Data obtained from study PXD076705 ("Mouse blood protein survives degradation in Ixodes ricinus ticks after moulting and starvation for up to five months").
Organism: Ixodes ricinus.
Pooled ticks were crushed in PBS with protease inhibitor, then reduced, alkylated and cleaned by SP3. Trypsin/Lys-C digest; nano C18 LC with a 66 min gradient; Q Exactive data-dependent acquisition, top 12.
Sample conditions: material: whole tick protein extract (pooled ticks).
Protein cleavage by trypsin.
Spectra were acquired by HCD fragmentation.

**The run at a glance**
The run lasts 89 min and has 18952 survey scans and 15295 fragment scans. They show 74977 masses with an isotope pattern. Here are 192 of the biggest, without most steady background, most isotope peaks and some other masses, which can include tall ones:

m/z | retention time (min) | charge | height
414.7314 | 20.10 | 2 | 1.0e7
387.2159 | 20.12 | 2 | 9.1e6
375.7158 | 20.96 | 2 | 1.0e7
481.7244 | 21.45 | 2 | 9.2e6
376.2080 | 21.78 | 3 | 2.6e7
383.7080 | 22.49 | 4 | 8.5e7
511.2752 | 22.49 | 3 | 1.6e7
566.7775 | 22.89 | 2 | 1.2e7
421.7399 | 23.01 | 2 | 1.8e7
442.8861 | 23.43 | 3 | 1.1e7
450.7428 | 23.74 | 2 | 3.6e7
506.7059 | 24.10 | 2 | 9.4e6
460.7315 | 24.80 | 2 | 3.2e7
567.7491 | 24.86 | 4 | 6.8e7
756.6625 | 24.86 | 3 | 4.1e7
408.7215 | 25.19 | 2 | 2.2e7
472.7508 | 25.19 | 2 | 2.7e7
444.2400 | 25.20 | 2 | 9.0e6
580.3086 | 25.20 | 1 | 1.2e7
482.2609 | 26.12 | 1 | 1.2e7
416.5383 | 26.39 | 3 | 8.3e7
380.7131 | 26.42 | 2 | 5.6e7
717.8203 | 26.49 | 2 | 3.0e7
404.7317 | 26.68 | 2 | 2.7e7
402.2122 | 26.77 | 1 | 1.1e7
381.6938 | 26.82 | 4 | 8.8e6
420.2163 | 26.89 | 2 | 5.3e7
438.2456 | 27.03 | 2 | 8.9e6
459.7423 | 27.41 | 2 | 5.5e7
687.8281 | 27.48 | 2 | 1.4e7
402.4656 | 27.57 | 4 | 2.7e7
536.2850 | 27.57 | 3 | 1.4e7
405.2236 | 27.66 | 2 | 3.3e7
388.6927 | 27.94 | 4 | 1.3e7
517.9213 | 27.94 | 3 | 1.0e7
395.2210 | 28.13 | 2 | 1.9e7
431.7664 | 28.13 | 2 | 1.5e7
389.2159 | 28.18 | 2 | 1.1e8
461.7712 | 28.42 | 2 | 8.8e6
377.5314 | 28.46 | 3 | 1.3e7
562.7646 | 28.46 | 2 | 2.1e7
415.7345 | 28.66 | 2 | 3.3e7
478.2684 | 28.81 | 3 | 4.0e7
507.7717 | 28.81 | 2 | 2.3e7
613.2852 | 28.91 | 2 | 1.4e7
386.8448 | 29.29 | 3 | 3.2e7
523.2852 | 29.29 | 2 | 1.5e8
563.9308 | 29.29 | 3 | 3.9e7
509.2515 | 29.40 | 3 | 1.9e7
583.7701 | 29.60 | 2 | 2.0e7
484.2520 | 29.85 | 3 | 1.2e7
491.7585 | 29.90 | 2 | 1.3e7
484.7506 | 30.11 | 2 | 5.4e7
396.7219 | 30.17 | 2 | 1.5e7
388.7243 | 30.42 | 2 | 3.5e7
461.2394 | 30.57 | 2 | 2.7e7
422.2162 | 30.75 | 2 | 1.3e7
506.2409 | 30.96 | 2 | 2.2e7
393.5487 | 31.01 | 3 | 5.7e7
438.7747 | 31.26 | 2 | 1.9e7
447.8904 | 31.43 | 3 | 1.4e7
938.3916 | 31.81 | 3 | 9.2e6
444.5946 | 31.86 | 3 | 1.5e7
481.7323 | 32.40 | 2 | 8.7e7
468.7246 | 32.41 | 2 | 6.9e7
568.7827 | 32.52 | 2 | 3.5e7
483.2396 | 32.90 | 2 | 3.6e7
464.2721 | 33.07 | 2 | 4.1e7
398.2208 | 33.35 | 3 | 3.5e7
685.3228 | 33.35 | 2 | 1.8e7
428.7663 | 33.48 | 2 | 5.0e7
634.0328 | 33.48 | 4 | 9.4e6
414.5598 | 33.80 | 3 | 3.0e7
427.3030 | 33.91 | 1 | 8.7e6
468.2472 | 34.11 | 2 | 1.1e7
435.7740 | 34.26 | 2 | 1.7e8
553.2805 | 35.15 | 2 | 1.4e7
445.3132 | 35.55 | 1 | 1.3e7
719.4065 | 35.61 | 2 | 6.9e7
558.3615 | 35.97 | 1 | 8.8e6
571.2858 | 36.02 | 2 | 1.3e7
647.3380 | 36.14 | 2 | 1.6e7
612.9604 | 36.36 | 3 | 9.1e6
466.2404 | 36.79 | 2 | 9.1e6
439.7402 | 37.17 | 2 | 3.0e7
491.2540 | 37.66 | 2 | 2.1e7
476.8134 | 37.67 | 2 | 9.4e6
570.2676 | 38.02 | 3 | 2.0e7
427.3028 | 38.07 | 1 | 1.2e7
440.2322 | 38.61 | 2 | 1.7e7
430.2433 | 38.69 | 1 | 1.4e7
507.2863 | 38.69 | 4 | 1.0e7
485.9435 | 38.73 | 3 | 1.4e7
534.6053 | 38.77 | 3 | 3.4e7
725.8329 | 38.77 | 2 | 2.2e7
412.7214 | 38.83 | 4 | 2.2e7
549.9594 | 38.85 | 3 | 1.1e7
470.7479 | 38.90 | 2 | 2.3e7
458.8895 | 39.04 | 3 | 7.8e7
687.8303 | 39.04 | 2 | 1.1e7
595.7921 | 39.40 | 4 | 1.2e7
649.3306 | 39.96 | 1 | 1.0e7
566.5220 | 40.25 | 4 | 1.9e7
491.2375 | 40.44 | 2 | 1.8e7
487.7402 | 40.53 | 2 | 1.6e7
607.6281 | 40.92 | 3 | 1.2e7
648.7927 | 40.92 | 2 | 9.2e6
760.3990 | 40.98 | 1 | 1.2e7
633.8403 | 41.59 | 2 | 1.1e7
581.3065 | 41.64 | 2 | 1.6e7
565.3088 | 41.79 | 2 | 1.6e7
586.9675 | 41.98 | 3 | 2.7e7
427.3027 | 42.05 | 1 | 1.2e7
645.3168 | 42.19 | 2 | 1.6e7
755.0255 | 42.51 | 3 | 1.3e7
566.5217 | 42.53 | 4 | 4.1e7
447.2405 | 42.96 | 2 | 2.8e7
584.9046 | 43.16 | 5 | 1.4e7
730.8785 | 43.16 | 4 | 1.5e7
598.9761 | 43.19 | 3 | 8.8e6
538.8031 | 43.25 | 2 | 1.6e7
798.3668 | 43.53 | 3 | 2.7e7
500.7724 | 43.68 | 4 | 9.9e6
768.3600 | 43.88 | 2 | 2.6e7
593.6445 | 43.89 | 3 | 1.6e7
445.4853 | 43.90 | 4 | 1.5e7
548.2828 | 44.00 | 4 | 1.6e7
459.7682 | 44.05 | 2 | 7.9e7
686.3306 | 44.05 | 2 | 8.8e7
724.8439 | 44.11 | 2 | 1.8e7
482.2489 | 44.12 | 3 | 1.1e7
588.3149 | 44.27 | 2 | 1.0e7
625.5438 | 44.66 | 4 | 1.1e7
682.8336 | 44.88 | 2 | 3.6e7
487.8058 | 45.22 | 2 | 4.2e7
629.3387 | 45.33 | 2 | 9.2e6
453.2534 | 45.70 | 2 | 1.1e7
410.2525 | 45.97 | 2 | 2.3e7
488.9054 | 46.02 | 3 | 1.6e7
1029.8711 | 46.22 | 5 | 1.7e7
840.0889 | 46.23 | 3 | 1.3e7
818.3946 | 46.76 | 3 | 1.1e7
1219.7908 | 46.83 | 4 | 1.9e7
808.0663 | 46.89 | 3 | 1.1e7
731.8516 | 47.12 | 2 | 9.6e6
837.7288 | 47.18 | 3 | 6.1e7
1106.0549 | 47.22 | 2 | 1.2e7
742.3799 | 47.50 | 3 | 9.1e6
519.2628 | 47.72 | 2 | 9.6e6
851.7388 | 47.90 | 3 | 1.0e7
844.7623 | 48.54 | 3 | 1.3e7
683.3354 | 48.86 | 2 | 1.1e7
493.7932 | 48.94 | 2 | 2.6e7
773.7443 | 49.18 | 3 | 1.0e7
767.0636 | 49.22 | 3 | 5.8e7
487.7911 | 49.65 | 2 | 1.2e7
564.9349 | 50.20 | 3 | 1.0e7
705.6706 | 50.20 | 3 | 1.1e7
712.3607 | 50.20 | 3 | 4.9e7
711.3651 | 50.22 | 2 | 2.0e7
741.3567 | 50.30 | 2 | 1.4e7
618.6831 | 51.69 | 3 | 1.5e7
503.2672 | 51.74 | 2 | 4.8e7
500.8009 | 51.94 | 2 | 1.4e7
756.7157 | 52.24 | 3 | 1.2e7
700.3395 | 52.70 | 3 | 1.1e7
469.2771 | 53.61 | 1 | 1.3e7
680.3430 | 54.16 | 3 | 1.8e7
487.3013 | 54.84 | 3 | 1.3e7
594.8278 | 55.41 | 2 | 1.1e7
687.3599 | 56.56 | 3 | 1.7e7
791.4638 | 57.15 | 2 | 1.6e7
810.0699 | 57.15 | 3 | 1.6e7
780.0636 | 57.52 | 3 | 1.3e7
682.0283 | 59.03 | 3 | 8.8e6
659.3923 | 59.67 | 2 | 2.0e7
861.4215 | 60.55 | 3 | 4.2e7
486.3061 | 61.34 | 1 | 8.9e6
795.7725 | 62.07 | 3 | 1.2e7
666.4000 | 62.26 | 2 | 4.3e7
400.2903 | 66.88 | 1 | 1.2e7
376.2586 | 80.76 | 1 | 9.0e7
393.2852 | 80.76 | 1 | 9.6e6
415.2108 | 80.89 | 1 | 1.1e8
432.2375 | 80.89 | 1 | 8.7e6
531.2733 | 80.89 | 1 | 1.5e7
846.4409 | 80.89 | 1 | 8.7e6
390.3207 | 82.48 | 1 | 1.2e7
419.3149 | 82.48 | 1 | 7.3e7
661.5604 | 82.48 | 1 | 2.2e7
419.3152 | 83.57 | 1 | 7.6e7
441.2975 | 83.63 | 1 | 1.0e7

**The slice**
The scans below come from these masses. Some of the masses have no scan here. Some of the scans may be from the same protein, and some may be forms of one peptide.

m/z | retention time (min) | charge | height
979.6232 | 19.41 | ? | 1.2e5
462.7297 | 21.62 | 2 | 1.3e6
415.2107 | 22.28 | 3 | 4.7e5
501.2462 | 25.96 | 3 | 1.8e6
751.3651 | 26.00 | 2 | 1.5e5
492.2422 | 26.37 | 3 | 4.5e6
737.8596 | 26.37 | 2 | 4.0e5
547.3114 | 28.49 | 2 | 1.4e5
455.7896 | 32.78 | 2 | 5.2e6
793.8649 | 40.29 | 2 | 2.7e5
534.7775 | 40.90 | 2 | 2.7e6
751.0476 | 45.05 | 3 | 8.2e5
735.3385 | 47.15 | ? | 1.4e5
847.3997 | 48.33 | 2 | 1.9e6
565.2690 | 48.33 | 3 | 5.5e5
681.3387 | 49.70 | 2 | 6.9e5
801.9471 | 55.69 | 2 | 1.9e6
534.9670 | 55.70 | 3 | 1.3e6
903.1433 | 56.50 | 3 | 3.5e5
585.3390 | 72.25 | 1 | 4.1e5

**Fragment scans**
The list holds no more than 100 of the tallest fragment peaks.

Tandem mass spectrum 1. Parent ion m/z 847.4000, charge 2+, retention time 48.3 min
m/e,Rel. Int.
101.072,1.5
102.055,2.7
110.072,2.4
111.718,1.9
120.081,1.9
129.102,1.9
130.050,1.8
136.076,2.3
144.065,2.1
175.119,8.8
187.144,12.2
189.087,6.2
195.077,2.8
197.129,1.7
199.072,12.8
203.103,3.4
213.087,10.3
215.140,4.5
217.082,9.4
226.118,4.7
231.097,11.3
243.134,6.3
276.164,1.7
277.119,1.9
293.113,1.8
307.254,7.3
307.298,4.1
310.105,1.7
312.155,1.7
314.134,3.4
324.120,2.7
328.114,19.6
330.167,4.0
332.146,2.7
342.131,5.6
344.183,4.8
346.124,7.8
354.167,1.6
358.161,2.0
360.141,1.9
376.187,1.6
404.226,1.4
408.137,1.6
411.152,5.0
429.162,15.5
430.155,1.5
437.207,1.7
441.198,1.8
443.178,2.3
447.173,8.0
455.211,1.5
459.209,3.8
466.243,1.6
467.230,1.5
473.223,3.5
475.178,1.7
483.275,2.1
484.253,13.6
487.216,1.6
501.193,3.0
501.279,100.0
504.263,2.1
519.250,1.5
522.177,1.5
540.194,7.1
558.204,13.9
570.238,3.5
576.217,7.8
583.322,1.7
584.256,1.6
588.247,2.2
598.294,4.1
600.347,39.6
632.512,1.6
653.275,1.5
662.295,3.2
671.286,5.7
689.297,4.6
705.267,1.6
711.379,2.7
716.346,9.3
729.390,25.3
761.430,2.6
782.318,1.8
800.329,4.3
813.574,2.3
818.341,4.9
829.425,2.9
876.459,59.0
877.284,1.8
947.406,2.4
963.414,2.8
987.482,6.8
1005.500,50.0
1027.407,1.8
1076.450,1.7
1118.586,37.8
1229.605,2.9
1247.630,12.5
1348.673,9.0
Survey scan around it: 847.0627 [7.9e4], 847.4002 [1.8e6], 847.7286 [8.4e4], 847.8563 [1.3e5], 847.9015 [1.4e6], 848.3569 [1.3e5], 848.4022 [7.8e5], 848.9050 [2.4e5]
Best hit: DTETELEFEVPQTR, probability 99%
Source protein: Alpha-2-macroglobulin 2 splicing variant 1 (A0A6B0VH44)
Marked peaks: 101.072 -> imm(Q), 102.055 -> imm(E), 120.081 -> imm(F), 175.119 -> y1, 189.087 -> a2, 197.129 -> internal VP, 199.072 -> b2-H2O, 203.103 -> internal TE-CO, 213.087 -> internal TE-H2O, 215.140 -> internal EL-CO, 217.082 -> b2, 226.118 -> internal PQ, 231.097 -> internal TE, 243.134 -> internal EL, 276.164 -> y2, 277.119 -> internal EF, 314.134 -> internal TET-H2O, 328.114 -> b3-H2O, 332.146 -> internal TET, 342.131 -> internal ETE-H2O, 344.183 -> internal TEL, 346.124 -> b3, 360.141 -> internal ETE, 376.187 -> internal FEV, 404.226 -> y3, 429.162 -> b4-H2O, 447.173 -> b4, 473.223 -> internal ETEL, 484.253 -> y4-NH3, 501.279 -> y4, 558.204 -> b5-H2O, 576.217 -> b5, 583.322 -> y5-NH3, 600.347 -> y5, 671.286 -> b6-H2O, 689.297 -> b6, 711.379 -> y6-H2O, 729.390 -> y6, 800.329 -> b7-H2O, 818.341 -> b7, 876.459 -> y7, 947.406 -> b8-H2O, 987.482 -> y8-H2O, 1005.500 -> y8, 1076.450 -> b9-H2O, 1118.586 -> y9, 1229.605 -> y10-H2O, 1247.630 -> y10, 1348.673 -> y11

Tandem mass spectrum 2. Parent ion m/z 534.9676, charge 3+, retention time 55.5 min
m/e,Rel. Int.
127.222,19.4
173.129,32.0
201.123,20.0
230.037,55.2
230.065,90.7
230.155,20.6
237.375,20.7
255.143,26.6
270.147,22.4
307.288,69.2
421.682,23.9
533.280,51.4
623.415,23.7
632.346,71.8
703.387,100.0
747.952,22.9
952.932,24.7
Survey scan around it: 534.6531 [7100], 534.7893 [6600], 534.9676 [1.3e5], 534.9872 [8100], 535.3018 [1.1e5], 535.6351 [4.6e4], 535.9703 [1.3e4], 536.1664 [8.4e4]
Best hit: VTSLSVEALAVNFPR, probability 90%
Source protein: Alpha-2-macroglobulin 2 splicing variant 1 (A0A6B0VH44)
Marked peaks: 173.129 -> a2, 201.123 -> b2, 255.143 -> y2-NH3, 270.147 -> b3-H2O, 533.280 -> y4, 632.346 -> y5, 703.387 -> y6

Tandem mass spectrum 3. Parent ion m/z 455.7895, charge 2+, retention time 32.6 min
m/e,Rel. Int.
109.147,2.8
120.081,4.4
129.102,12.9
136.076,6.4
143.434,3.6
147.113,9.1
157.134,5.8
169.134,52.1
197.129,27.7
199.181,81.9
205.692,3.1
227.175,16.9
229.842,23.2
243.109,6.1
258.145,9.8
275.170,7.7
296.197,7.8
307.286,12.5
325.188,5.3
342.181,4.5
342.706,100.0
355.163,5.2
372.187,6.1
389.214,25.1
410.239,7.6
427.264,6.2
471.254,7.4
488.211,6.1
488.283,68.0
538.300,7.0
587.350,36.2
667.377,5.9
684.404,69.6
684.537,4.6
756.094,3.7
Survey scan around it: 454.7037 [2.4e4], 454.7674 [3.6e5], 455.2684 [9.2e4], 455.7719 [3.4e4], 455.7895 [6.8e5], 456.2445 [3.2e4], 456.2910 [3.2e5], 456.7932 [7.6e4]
Best hit: LLPVVNQK, probability 99%
Source protein: Alpha-2-macroglobulin 2 splicing variant 1 (A0A6B0VH44)
Marked peaks: 129.102 -> y1-H2O, 147.113 -> y1, 169.134 -> internal PV-CO, 197.129 -> internal PV, 199.181 -> a2, 227.175 -> b2, 243.109 -> internal NQ, 258.145 -> y2-NH3, 275.170 -> y2, 296.197 -> internal PVV, 342.706 -> y6++, 372.187 -> y3-NH3, 389.214 -> y3, 410.239 -> internal PVVN, 471.254 -> y4-NH3, 488.283 -> y4, 538.300 -> internal PVVNQ, 587.350 -> y5, 667.377 -> y6-NH3, 684.404 -> y6

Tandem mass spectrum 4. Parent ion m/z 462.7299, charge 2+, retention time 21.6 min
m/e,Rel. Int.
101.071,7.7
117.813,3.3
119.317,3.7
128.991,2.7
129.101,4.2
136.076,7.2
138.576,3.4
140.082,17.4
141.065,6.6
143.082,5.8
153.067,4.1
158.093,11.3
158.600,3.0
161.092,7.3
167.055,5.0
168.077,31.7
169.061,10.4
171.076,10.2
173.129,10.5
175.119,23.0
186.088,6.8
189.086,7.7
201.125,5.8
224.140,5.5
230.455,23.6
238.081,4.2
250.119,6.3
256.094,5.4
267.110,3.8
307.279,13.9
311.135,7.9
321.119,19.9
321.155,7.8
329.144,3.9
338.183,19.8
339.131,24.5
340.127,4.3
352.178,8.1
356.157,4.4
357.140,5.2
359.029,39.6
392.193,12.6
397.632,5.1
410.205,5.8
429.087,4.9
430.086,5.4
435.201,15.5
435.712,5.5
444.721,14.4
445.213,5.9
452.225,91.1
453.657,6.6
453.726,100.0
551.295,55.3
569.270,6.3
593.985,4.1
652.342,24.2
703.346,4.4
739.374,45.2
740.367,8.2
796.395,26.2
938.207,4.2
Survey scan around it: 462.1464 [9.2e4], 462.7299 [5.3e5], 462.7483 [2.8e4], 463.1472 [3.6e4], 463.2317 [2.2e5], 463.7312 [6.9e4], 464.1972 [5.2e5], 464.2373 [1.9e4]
Best hit: QGSTVNYR, probability 99%
Source protein: Alpha-2-macroglobulin 2 splicing variant 1 (A0A6B0VH44)
Marked peaks: 101.071 -> a1, 136.076 -> imm(Y), 158.093 -> a2, 161.092 -> internal ST-CO, 168.077 -> b2-H2O, 169.061 -> b2-NH3, 171.076 -> internal ST-H2O, 173.129 -> internal TV-CO, 175.119 -> y1, 186.088 -> b2, 189.086 -> internal ST, 201.125 -> internal TV, 256.094 -> b3-NH3, 321.155 -> y2-NH3, 338.183 -> y2, 356.157 -> b4-H2O, 357.140 -> b4-NH3, 435.201 -> y3-NH3, 452.225 -> y3, 453.726 -> parent-H2O++, 551.295 -> y4, 569.270 -> b6-H2O, 652.342 -> y5, 739.374 -> y6, 796.395 -> y7

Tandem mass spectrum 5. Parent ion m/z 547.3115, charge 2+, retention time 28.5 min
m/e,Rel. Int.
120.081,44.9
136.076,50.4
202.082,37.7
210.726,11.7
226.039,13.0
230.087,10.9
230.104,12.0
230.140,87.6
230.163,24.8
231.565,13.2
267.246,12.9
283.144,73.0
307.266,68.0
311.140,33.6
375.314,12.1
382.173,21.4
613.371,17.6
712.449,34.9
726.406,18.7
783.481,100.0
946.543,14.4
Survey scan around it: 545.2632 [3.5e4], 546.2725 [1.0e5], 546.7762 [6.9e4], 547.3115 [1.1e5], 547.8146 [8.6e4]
Best hit: FYAVVRNPK, probability 99%
Source protein: Alpha-2-macroglobulin 2 splicing variant 1 (A0A6B0VH44)
Marked peaks: 120.081 -> imm(F), 136.076 -> imm(Y), 283.144 -> a2, 311.140 -> b2, 382.173 -> b3, 613.371 -> y5, 712.449 -> y6, 783.481 -> y7, 946.543 -> y8

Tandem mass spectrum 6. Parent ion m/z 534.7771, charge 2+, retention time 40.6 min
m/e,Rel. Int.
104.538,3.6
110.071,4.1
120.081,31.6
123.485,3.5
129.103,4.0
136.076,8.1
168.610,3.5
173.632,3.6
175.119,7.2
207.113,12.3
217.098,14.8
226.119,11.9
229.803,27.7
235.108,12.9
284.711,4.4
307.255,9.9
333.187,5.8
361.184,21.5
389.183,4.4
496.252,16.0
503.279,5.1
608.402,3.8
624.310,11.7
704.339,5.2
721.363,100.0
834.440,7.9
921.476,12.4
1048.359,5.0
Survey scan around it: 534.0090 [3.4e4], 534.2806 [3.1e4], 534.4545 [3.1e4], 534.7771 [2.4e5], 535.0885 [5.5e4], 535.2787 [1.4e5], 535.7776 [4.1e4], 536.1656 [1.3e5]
Best hit: FSLPQYGTR, probability 99%
Source protein: Alpha-2-macroglobulin 2 splicing variant 1 (A0A6B0VH44)
Marked peaks: 120.081 -> imm(F), 136.076 -> imm(Y), 175.119 -> y1, 207.113 -> a2, 217.098 -> b2-H2O, 226.119 -> internal PQ, 235.108 -> b2, 333.187 -> y3, 361.184 -> y6++, 389.183 -> internal PQY, 496.252 -> y4, 624.310 -> y5, 704.339 -> y6-NH3, 721.363 -> y6, 834.440 -> y7, 921.476 -> y8

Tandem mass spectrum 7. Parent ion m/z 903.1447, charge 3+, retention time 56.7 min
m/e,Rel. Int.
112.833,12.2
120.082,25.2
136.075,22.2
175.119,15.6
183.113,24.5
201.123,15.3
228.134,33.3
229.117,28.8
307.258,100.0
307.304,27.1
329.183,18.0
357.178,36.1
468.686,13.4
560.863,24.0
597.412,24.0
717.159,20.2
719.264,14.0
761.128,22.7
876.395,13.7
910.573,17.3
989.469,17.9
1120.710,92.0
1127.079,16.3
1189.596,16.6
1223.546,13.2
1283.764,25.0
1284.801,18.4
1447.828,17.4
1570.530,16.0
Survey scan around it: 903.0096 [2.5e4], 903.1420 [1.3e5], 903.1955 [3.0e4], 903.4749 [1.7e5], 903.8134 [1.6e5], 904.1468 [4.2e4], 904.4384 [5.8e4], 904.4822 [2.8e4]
Best hit: GAVEVYASSFSYYYPIGQKPVILR, probability 90%
Source protein: Alpha-2-macroglobulin 2 splicing variant 1 (A0A6B0VH44)
Marked peaks: 120.082 -> imm(F), 136.075 -> imm(Y), 175.119 -> y1, 201.123 -> internal VE-CO, 228.134 -> b3, 229.117 -> internal VE, 329.183 -> a4, 357.178 -> b4, 560.863 -> y10++, 597.412 -> y5, 910.573 -> y8, 1120.710 -> y10, 1283.764 -> y11

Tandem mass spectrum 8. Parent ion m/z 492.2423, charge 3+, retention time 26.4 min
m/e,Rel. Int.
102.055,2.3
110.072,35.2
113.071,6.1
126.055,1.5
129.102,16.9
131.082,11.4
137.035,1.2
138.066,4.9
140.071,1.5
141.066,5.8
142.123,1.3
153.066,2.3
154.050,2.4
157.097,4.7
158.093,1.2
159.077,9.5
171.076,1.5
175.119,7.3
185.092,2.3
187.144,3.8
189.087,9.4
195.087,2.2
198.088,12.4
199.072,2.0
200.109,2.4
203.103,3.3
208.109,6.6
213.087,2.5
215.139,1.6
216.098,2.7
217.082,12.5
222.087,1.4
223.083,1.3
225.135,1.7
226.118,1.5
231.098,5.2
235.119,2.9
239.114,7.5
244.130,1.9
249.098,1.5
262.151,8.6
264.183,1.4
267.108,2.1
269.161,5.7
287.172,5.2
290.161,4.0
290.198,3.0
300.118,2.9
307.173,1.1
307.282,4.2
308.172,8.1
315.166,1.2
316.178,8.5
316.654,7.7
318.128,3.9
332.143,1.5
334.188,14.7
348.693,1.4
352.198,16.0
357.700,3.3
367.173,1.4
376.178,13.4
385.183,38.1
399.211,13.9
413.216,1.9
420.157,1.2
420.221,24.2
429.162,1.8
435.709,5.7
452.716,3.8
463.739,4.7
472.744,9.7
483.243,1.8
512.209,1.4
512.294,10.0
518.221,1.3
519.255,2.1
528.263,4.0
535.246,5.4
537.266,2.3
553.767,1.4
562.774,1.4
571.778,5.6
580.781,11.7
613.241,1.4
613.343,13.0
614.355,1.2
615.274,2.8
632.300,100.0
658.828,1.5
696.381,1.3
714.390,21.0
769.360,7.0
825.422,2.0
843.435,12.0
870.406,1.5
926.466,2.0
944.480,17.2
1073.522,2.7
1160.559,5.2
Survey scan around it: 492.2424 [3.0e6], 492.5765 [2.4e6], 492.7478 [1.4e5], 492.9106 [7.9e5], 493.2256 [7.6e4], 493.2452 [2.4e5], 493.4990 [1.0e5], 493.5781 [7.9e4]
Best hit: GTGVSETETTLHSR, probability 99%
Source protein: Alpha-2-macroglobulin 2 splicing variant 1 (A0A6B0VH44)
Marked peaks: 102.055 -> imm(E), 110.072 -> imm(H), 129.102 -> internal GV-CO, 131.082 -> a2, 141.066 -> b2-H2O, 157.097 -> internal GV, 158.093 -> y1-NH3, 159.077 -> b2, 175.119 -> y1, 185.092 -> internal TT-H2O, 187.144 -> internal TL-CO, 189.087 -> internal SE-CO, 198.088 -> b3-H2O, 199.072 -> internal SE-H2O, 200.109 -> y3++, 203.103 -> internal TT, 213.087 -> internal ET-H2O, 215.139 -> internal TL, 216.098 -> b3, 217.082 -> internal SE, 226.118 -> internal GVS-H2O, 231.098 -> internal ET, 244.130 -> internal GVS, 262.151 -> y2, 287.172 -> a4, 300.118 -> internal SET-H2O, 307.173 -> y5++, 315.166 -> b4, 318.128 -> internal SET, 332.143 -> internal TET, 334.188 -> internal TLH-H2O, 348.693 -> y6-H2O++, 352.198 -> internal TLH, 357.700 -> y6++, 399.211 -> y3, 413.216 -> y7-H2O++, 463.739 -> y8-H2O++, 472.744 -> y8++, 512.294 -> y4, 528.263 -> y9-H2O++, 537.266 -> y9++, 571.778 -> y10-H2O++, 580.781 -> y10++, 613.343 -> y5, 658.828 -> y12++, 696.381 -> y6-H2O, 714.390 -> y6, 825.422 -> y7-H2O, 843.435 -> y7, 926.466 -> y8-H2O, 944.480 -> y8, 1073.522 -> y9, 1160.559 -> y10

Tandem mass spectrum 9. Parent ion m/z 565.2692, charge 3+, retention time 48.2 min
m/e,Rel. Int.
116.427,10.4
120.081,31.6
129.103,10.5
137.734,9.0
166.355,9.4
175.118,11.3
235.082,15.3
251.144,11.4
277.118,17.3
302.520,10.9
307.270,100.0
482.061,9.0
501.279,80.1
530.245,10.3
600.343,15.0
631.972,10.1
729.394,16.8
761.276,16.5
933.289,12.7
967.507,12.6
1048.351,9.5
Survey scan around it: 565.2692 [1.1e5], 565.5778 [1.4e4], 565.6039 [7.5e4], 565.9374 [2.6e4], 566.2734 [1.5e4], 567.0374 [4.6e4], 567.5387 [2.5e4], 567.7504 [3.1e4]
The same neutral mass as scan 1, at another charge and at about the same time. Recurring here: scan 1's y1, y4, y5 and y6.
Best hit: DTETELEFEVPQTR, probability 90%
Source protein: Alpha-2-macroglobulin 2 splicing variant 1 (A0A6B0VH44)
Marked peaks: 120.081 -> imm(F), 175.118 -> y1, 251.144 -> y4++, 501.279 -> y4, 600.343 -> y5, 729.394 -> y6

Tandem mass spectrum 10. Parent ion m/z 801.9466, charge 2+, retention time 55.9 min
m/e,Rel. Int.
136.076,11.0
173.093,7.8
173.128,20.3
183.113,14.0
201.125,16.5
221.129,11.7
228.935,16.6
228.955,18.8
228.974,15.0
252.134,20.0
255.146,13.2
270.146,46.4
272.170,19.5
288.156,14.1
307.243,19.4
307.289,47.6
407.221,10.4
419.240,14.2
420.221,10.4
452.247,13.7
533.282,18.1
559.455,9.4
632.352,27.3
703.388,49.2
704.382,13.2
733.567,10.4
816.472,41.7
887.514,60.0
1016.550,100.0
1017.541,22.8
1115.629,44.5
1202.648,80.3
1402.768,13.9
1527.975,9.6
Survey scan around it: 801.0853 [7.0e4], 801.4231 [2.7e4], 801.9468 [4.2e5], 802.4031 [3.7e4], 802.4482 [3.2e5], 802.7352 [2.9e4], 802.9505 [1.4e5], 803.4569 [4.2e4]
Same neutral mass as scan 2, at another charge and at about the same time. The peaks in common include that scan's b2, y4, y5 and y6.
Best hit: VTSLSVEALAVNFPR, probability 99%
Source protein: Alpha-2-macroglobulin 2 splicing variant 1 (A0A6B0VH44)
Marked peaks: 173.128 -> a2, 183.113 -> b2-H2O, 201.125 -> b2, 255.146 -> y2-NH3, 270.146 -> b3-H2O, 272.170 -> y2, 288.156 -> b3, 419.240 -> y3, 533.282 -> y4, 632.352 -> y5, 703.388 -> y6, 816.472 -> y7, 887.514 -> y8, 1016.550 -> y9, 1115.629 -> y10, 1202.648 -> y11, 1402.768 -> y13

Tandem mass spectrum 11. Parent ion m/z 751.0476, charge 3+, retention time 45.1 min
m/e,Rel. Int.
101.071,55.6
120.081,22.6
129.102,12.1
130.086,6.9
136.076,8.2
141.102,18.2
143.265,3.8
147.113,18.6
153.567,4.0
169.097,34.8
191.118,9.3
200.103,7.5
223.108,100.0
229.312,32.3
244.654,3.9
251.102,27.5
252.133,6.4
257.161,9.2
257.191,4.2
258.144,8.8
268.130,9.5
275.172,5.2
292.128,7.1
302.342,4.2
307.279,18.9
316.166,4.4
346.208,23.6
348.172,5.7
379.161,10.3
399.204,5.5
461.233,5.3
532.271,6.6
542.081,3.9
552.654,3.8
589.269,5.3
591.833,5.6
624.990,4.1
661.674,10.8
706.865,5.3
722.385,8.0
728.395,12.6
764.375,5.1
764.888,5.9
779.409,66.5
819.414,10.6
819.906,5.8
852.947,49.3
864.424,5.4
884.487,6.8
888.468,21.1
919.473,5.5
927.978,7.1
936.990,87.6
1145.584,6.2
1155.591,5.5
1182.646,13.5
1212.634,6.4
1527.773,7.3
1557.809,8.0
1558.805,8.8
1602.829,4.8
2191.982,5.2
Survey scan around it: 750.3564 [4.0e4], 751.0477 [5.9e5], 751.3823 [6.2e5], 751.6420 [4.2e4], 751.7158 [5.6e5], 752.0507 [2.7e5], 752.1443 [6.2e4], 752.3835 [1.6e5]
Best hit: SYQPAFGGGGFGGALRPVADAQK, probability 99%
Source protein: a variant or close relative of Alpha-2-macroglobulin 2 splicing variant 1 (A0A6B0VH44)
Marked peaks: 101.071 -> imm(Q), 120.081 -> imm(F), 129.102 -> y1-H2O, 130.086 -> y1-NH3, 136.076 -> imm(Y), 141.102 -> internal PA-CO, 147.113 -> y1, 169.097 -> internal PA, 200.103 -> internal AQ, 223.108 -> a2, 251.102 -> b2, 257.161 -> y2-H2O, 258.144 -> y2-NH3, 275.172 -> y2, 292.128 -> internal YQ, 316.166 -> internal PAF, 346.208 -> y3, 379.161 -> b3, 461.233 -> y4, 532.271 -> y5, 591.833 -> y12++, 624.990 -> y20+++, 722.385 -> y15++, 728.395 -> y7, 779.409 -> y17++, 852.947 -> y18++, 884.487 -> y8, 888.468 -> y19++, 927.978 -> y20-H2O++, 936.990 -> y20++, 1182.646 -> y12, 1557.809 -> y17, 1558.805 -> y17 13C

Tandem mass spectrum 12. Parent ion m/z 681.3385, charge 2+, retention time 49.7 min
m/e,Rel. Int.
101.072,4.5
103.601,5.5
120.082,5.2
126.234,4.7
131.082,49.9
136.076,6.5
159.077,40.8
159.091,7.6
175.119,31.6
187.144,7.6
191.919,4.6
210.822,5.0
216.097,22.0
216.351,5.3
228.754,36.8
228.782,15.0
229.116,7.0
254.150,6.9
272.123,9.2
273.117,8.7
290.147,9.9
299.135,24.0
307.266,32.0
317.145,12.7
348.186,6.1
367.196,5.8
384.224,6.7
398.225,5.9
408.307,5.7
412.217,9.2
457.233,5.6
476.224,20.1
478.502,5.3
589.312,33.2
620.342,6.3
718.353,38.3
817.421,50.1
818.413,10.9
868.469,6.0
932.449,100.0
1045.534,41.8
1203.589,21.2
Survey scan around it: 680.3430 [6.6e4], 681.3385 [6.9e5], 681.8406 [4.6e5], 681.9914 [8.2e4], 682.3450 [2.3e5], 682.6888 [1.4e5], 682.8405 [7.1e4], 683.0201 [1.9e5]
Best hit: SAGTLDVELWDR, probability 99%
Source protein: Alpha-2-macroglobulin 2 splicing variant 1 (A0A6B0VH44)
Marked peaks: 131.082 -> a2, 159.077 -> b2, 159.091 -> imm(W), 175.119 -> y1, 216.097 -> b3, 229.116 -> internal LD, 273.117 -> y2-NH3, 290.147 -> y2, 299.135 -> b4-H2O, 317.145 -> b4, 412.217 -> b5-H2O, 457.233 -> internal LDVE, 476.224 -> y3, 589.312 -> y4, 718.353 -> y5, 817.421 -> y6, 932.449 -> y7, 1045.534 -> y8, 1203.589 -> y10

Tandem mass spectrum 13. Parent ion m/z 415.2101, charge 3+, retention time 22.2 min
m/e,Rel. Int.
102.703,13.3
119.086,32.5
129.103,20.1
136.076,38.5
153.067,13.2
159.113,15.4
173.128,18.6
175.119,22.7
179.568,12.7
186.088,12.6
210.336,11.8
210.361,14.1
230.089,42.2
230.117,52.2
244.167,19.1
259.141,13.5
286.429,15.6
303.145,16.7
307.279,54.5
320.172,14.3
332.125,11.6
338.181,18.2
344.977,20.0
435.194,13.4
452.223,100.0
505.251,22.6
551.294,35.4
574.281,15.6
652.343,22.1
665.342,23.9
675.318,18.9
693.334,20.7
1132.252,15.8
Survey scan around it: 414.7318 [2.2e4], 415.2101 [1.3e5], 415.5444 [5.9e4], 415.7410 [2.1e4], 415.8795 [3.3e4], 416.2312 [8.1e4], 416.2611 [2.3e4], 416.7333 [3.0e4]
Compared with scan 4, the neutral mass is about 319.16 Da heavier. The peaks in common include scan 4's y1, y2, y3, y4 and y5. Shifted by that mass: that scan's b2 to 505.251 (b4 here).
Best hit: YRQGSTVNYR, probability 99%
Source protein: Alpha-2-macroglobulin 2 splicing variant 1 (A0A6B0VH44)
Marked peaks: 136.076 -> imm(Y), 175.119 -> y1, 186.088 -> internal QG, 303.145 -> b2-NH3, 320.172 -> b2, 338.181 -> y2, 435.194 -> y3-NH3, 452.223 -> y3, 505.251 -> b4, 551.294 -> y4, 574.281 -> b5-H2O, 652.343 -> y5, 665.342 -> a6, 675.318 -> b6-H2O, 693.334 -> b6

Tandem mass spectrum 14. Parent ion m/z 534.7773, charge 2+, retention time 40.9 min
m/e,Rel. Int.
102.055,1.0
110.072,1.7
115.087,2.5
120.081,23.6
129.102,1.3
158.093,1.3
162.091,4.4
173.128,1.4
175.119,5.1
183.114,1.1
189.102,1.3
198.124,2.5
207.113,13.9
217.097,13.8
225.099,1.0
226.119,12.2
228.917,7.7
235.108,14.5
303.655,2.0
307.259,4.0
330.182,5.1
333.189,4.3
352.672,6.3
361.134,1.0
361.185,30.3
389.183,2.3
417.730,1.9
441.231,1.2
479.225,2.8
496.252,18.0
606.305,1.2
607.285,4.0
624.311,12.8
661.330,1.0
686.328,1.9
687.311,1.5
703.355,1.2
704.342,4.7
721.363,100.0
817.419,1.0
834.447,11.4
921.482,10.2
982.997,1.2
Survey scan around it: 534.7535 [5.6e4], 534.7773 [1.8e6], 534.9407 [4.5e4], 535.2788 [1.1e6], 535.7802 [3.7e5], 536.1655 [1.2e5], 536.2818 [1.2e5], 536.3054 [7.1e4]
The same precursor as scan 6 and at about the same time. Recurring here: scan 6's y1, y3, y4, y5, y6, y6++, y7 and y8.
Best hit: FSLPQYGTR, probability 99%
Source protein: Alpha-2-macroglobulin 2 splicing variant 1 (A0A6B0VH44)
Marked peaks: 120.081 -> imm(F), 158.093 -> y1-NH3, 175.119 -> y1, 198.124 -> internal PQ-CO, 207.113 -> a2, 217.097 -> b2-H2O, 226.119 -> internal PQ, 235.108 -> b2, 303.655 -> y5-H2O++, 330.182 -> b3-H2O, 333.189 -> y3, 352.672 -> y6-NH3++, 361.185 -> y6++, 389.183 -> internal PQY, 417.730 -> y7++, 479.225 -> y4-NH3, 496.252 -> y4, 606.305 -> y5-H2O, 607.285 -> y5-NH3, 624.311 -> y5, 703.355 -> y6-H2O, 704.342 -> y6-NH3, 721.363 -> y6, 817.419 -> y7-NH3, 834.447 -> y7, 921.482 -> y8

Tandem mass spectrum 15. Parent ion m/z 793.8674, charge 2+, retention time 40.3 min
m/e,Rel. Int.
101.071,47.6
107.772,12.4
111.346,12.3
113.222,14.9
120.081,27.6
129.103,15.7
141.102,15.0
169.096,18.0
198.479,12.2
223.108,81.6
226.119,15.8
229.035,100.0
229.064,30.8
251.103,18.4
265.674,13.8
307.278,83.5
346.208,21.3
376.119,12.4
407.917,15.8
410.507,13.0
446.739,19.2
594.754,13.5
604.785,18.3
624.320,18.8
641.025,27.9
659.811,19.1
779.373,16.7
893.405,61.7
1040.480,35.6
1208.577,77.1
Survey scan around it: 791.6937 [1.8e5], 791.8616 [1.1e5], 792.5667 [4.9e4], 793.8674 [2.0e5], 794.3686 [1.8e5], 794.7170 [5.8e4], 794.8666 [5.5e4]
Best hit: SYQPAFGGGGFGDAQK, probability 90%
Source protein: a variant or close relative of Alpha-2-macroglobulin 2 splicing variant 1 (A0A6B0VH44)
Marked peaks: 101.071 -> imm(Q), 120.081 -> imm(F), 129.103 -> y1-H2O, 141.102 -> internal PA-CO, 169.096 -> internal PA, 223.108 -> a2, 226.119 -> internal QP, 251.103 -> b2, 346.208 -> y3, 604.785 -> y13++, 659.811 -> y14-H2O++, 779.373 -> y8, 893.405 -> y10, 1040.480 -> y11, 1208.577 -> y13

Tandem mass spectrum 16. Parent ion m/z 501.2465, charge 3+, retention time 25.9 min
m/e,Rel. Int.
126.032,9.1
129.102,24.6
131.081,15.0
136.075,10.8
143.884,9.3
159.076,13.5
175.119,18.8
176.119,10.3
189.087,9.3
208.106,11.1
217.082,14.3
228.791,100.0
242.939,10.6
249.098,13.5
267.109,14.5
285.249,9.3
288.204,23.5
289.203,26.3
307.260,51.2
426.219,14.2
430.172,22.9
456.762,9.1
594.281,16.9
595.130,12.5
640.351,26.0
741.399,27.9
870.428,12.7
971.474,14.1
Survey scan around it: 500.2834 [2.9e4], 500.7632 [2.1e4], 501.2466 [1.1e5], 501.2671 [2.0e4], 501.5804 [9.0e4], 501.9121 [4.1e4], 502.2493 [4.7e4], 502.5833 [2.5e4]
Best hit: GTGVSETETTLHNR, probability 99%
Source protein: a variant or close relative of Alpha-2-macroglobulin 2 splicing variant 1 (A0A6B0VH44)
Marked peaks: 131.081 -> a2, 159.076 -> b2, 175.119 -> y1, 426.219 -> y3, 594.281 -> y10++, 640.351 -> y5, 741.399 -> y6, 870.428 -> y7, 971.474 -> y8

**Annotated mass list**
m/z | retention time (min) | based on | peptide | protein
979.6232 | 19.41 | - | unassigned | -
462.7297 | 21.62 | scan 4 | QGSTVNYR | Alpha-2-macroglobulin 2 splicing variant 1 (A0A6B0VH44)
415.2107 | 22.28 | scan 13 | YRQGSTVNYR | Alpha-2-macroglobulin 2 splicing variant 1 (A0A6B0VH44)
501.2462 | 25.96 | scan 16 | GTGVSETETTLHNR | a variant or close relative of Alpha-2-macroglobulin 2 splicing variant 1 (A0A6B0VH44)
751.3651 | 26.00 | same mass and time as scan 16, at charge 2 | GTGVSETETTLHNR | a variant or close relative of Alpha-2-macroglobulin 2 splicing variant 1 (A0A6B0VH44)
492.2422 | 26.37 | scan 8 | GTGVSETETTLHSR | Alpha-2-macroglobulin 2 splicing variant 1 (A0A6B0VH44)
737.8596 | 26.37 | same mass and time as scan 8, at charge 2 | GTGVSETETTLHSR | Alpha-2-macroglobulin 2 splicing variant 1 (A0A6B0VH44)
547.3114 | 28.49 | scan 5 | FYAVVRNPK | Alpha-2-macroglobulin 2 splicing variant 1 (A0A6B0VH44)
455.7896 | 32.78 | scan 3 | LLPVVNQK | Alpha-2-macroglobulin 2 splicing variant 1 (A0A6B0VH44)
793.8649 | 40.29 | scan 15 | SYQPAFGGGGFGDAQK | a variant or close relative of Alpha-2-macroglobulin 2 splicing variant 1 (A0A6B0VH44)
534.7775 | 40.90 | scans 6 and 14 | FSLPQYGTR | Alpha-2-macroglobulin 2 splicing variant 1 (A0A6B0VH44)
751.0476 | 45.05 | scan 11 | SYQPAFGGGGFGGALRPVADAQK | a variant or close relative of Alpha-2-macroglobulin 2 splicing variant 1 (A0A6B0VH44)
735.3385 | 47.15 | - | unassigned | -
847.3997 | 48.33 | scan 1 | DTETELEFEVPQTR | Alpha-2-macroglobulin 2 splicing variant 1 (A0A6B0VH44)
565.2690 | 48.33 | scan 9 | DTETELEFEVPQTR | Alpha-2-macroglobulin 2 splicing variant 1 (A0A6B0VH44)
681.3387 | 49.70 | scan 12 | SAGTLDVELWDR | Alpha-2-macroglobulin 2 splicing variant 1 (A0A6B0VH44)
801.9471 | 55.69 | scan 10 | VTSLSVEALAVNFPR | Alpha-2-macroglobulin 2 splicing variant 1 (A0A6B0VH44)
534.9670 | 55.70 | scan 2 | VTSLSVEALAVNFPR | Alpha-2-macroglobulin 2 splicing variant 1 (A0A6B0VH44)
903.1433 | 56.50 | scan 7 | GAVEVYASSFSYYYPIGQKPVILR | Alpha-2-macroglobulin 2 splicing variant 1 (A0A6B0VH44)
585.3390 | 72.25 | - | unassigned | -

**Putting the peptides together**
- Scans 1, 2, 3, 4, 5, 6, 7, 8, 9, 10, 11, 12, 13, 14, 15 and 16: 13 peptides of Alpha-2-macroglobulin 2 splicing variant 1 (A0A6B0VH44) or of its close relatives.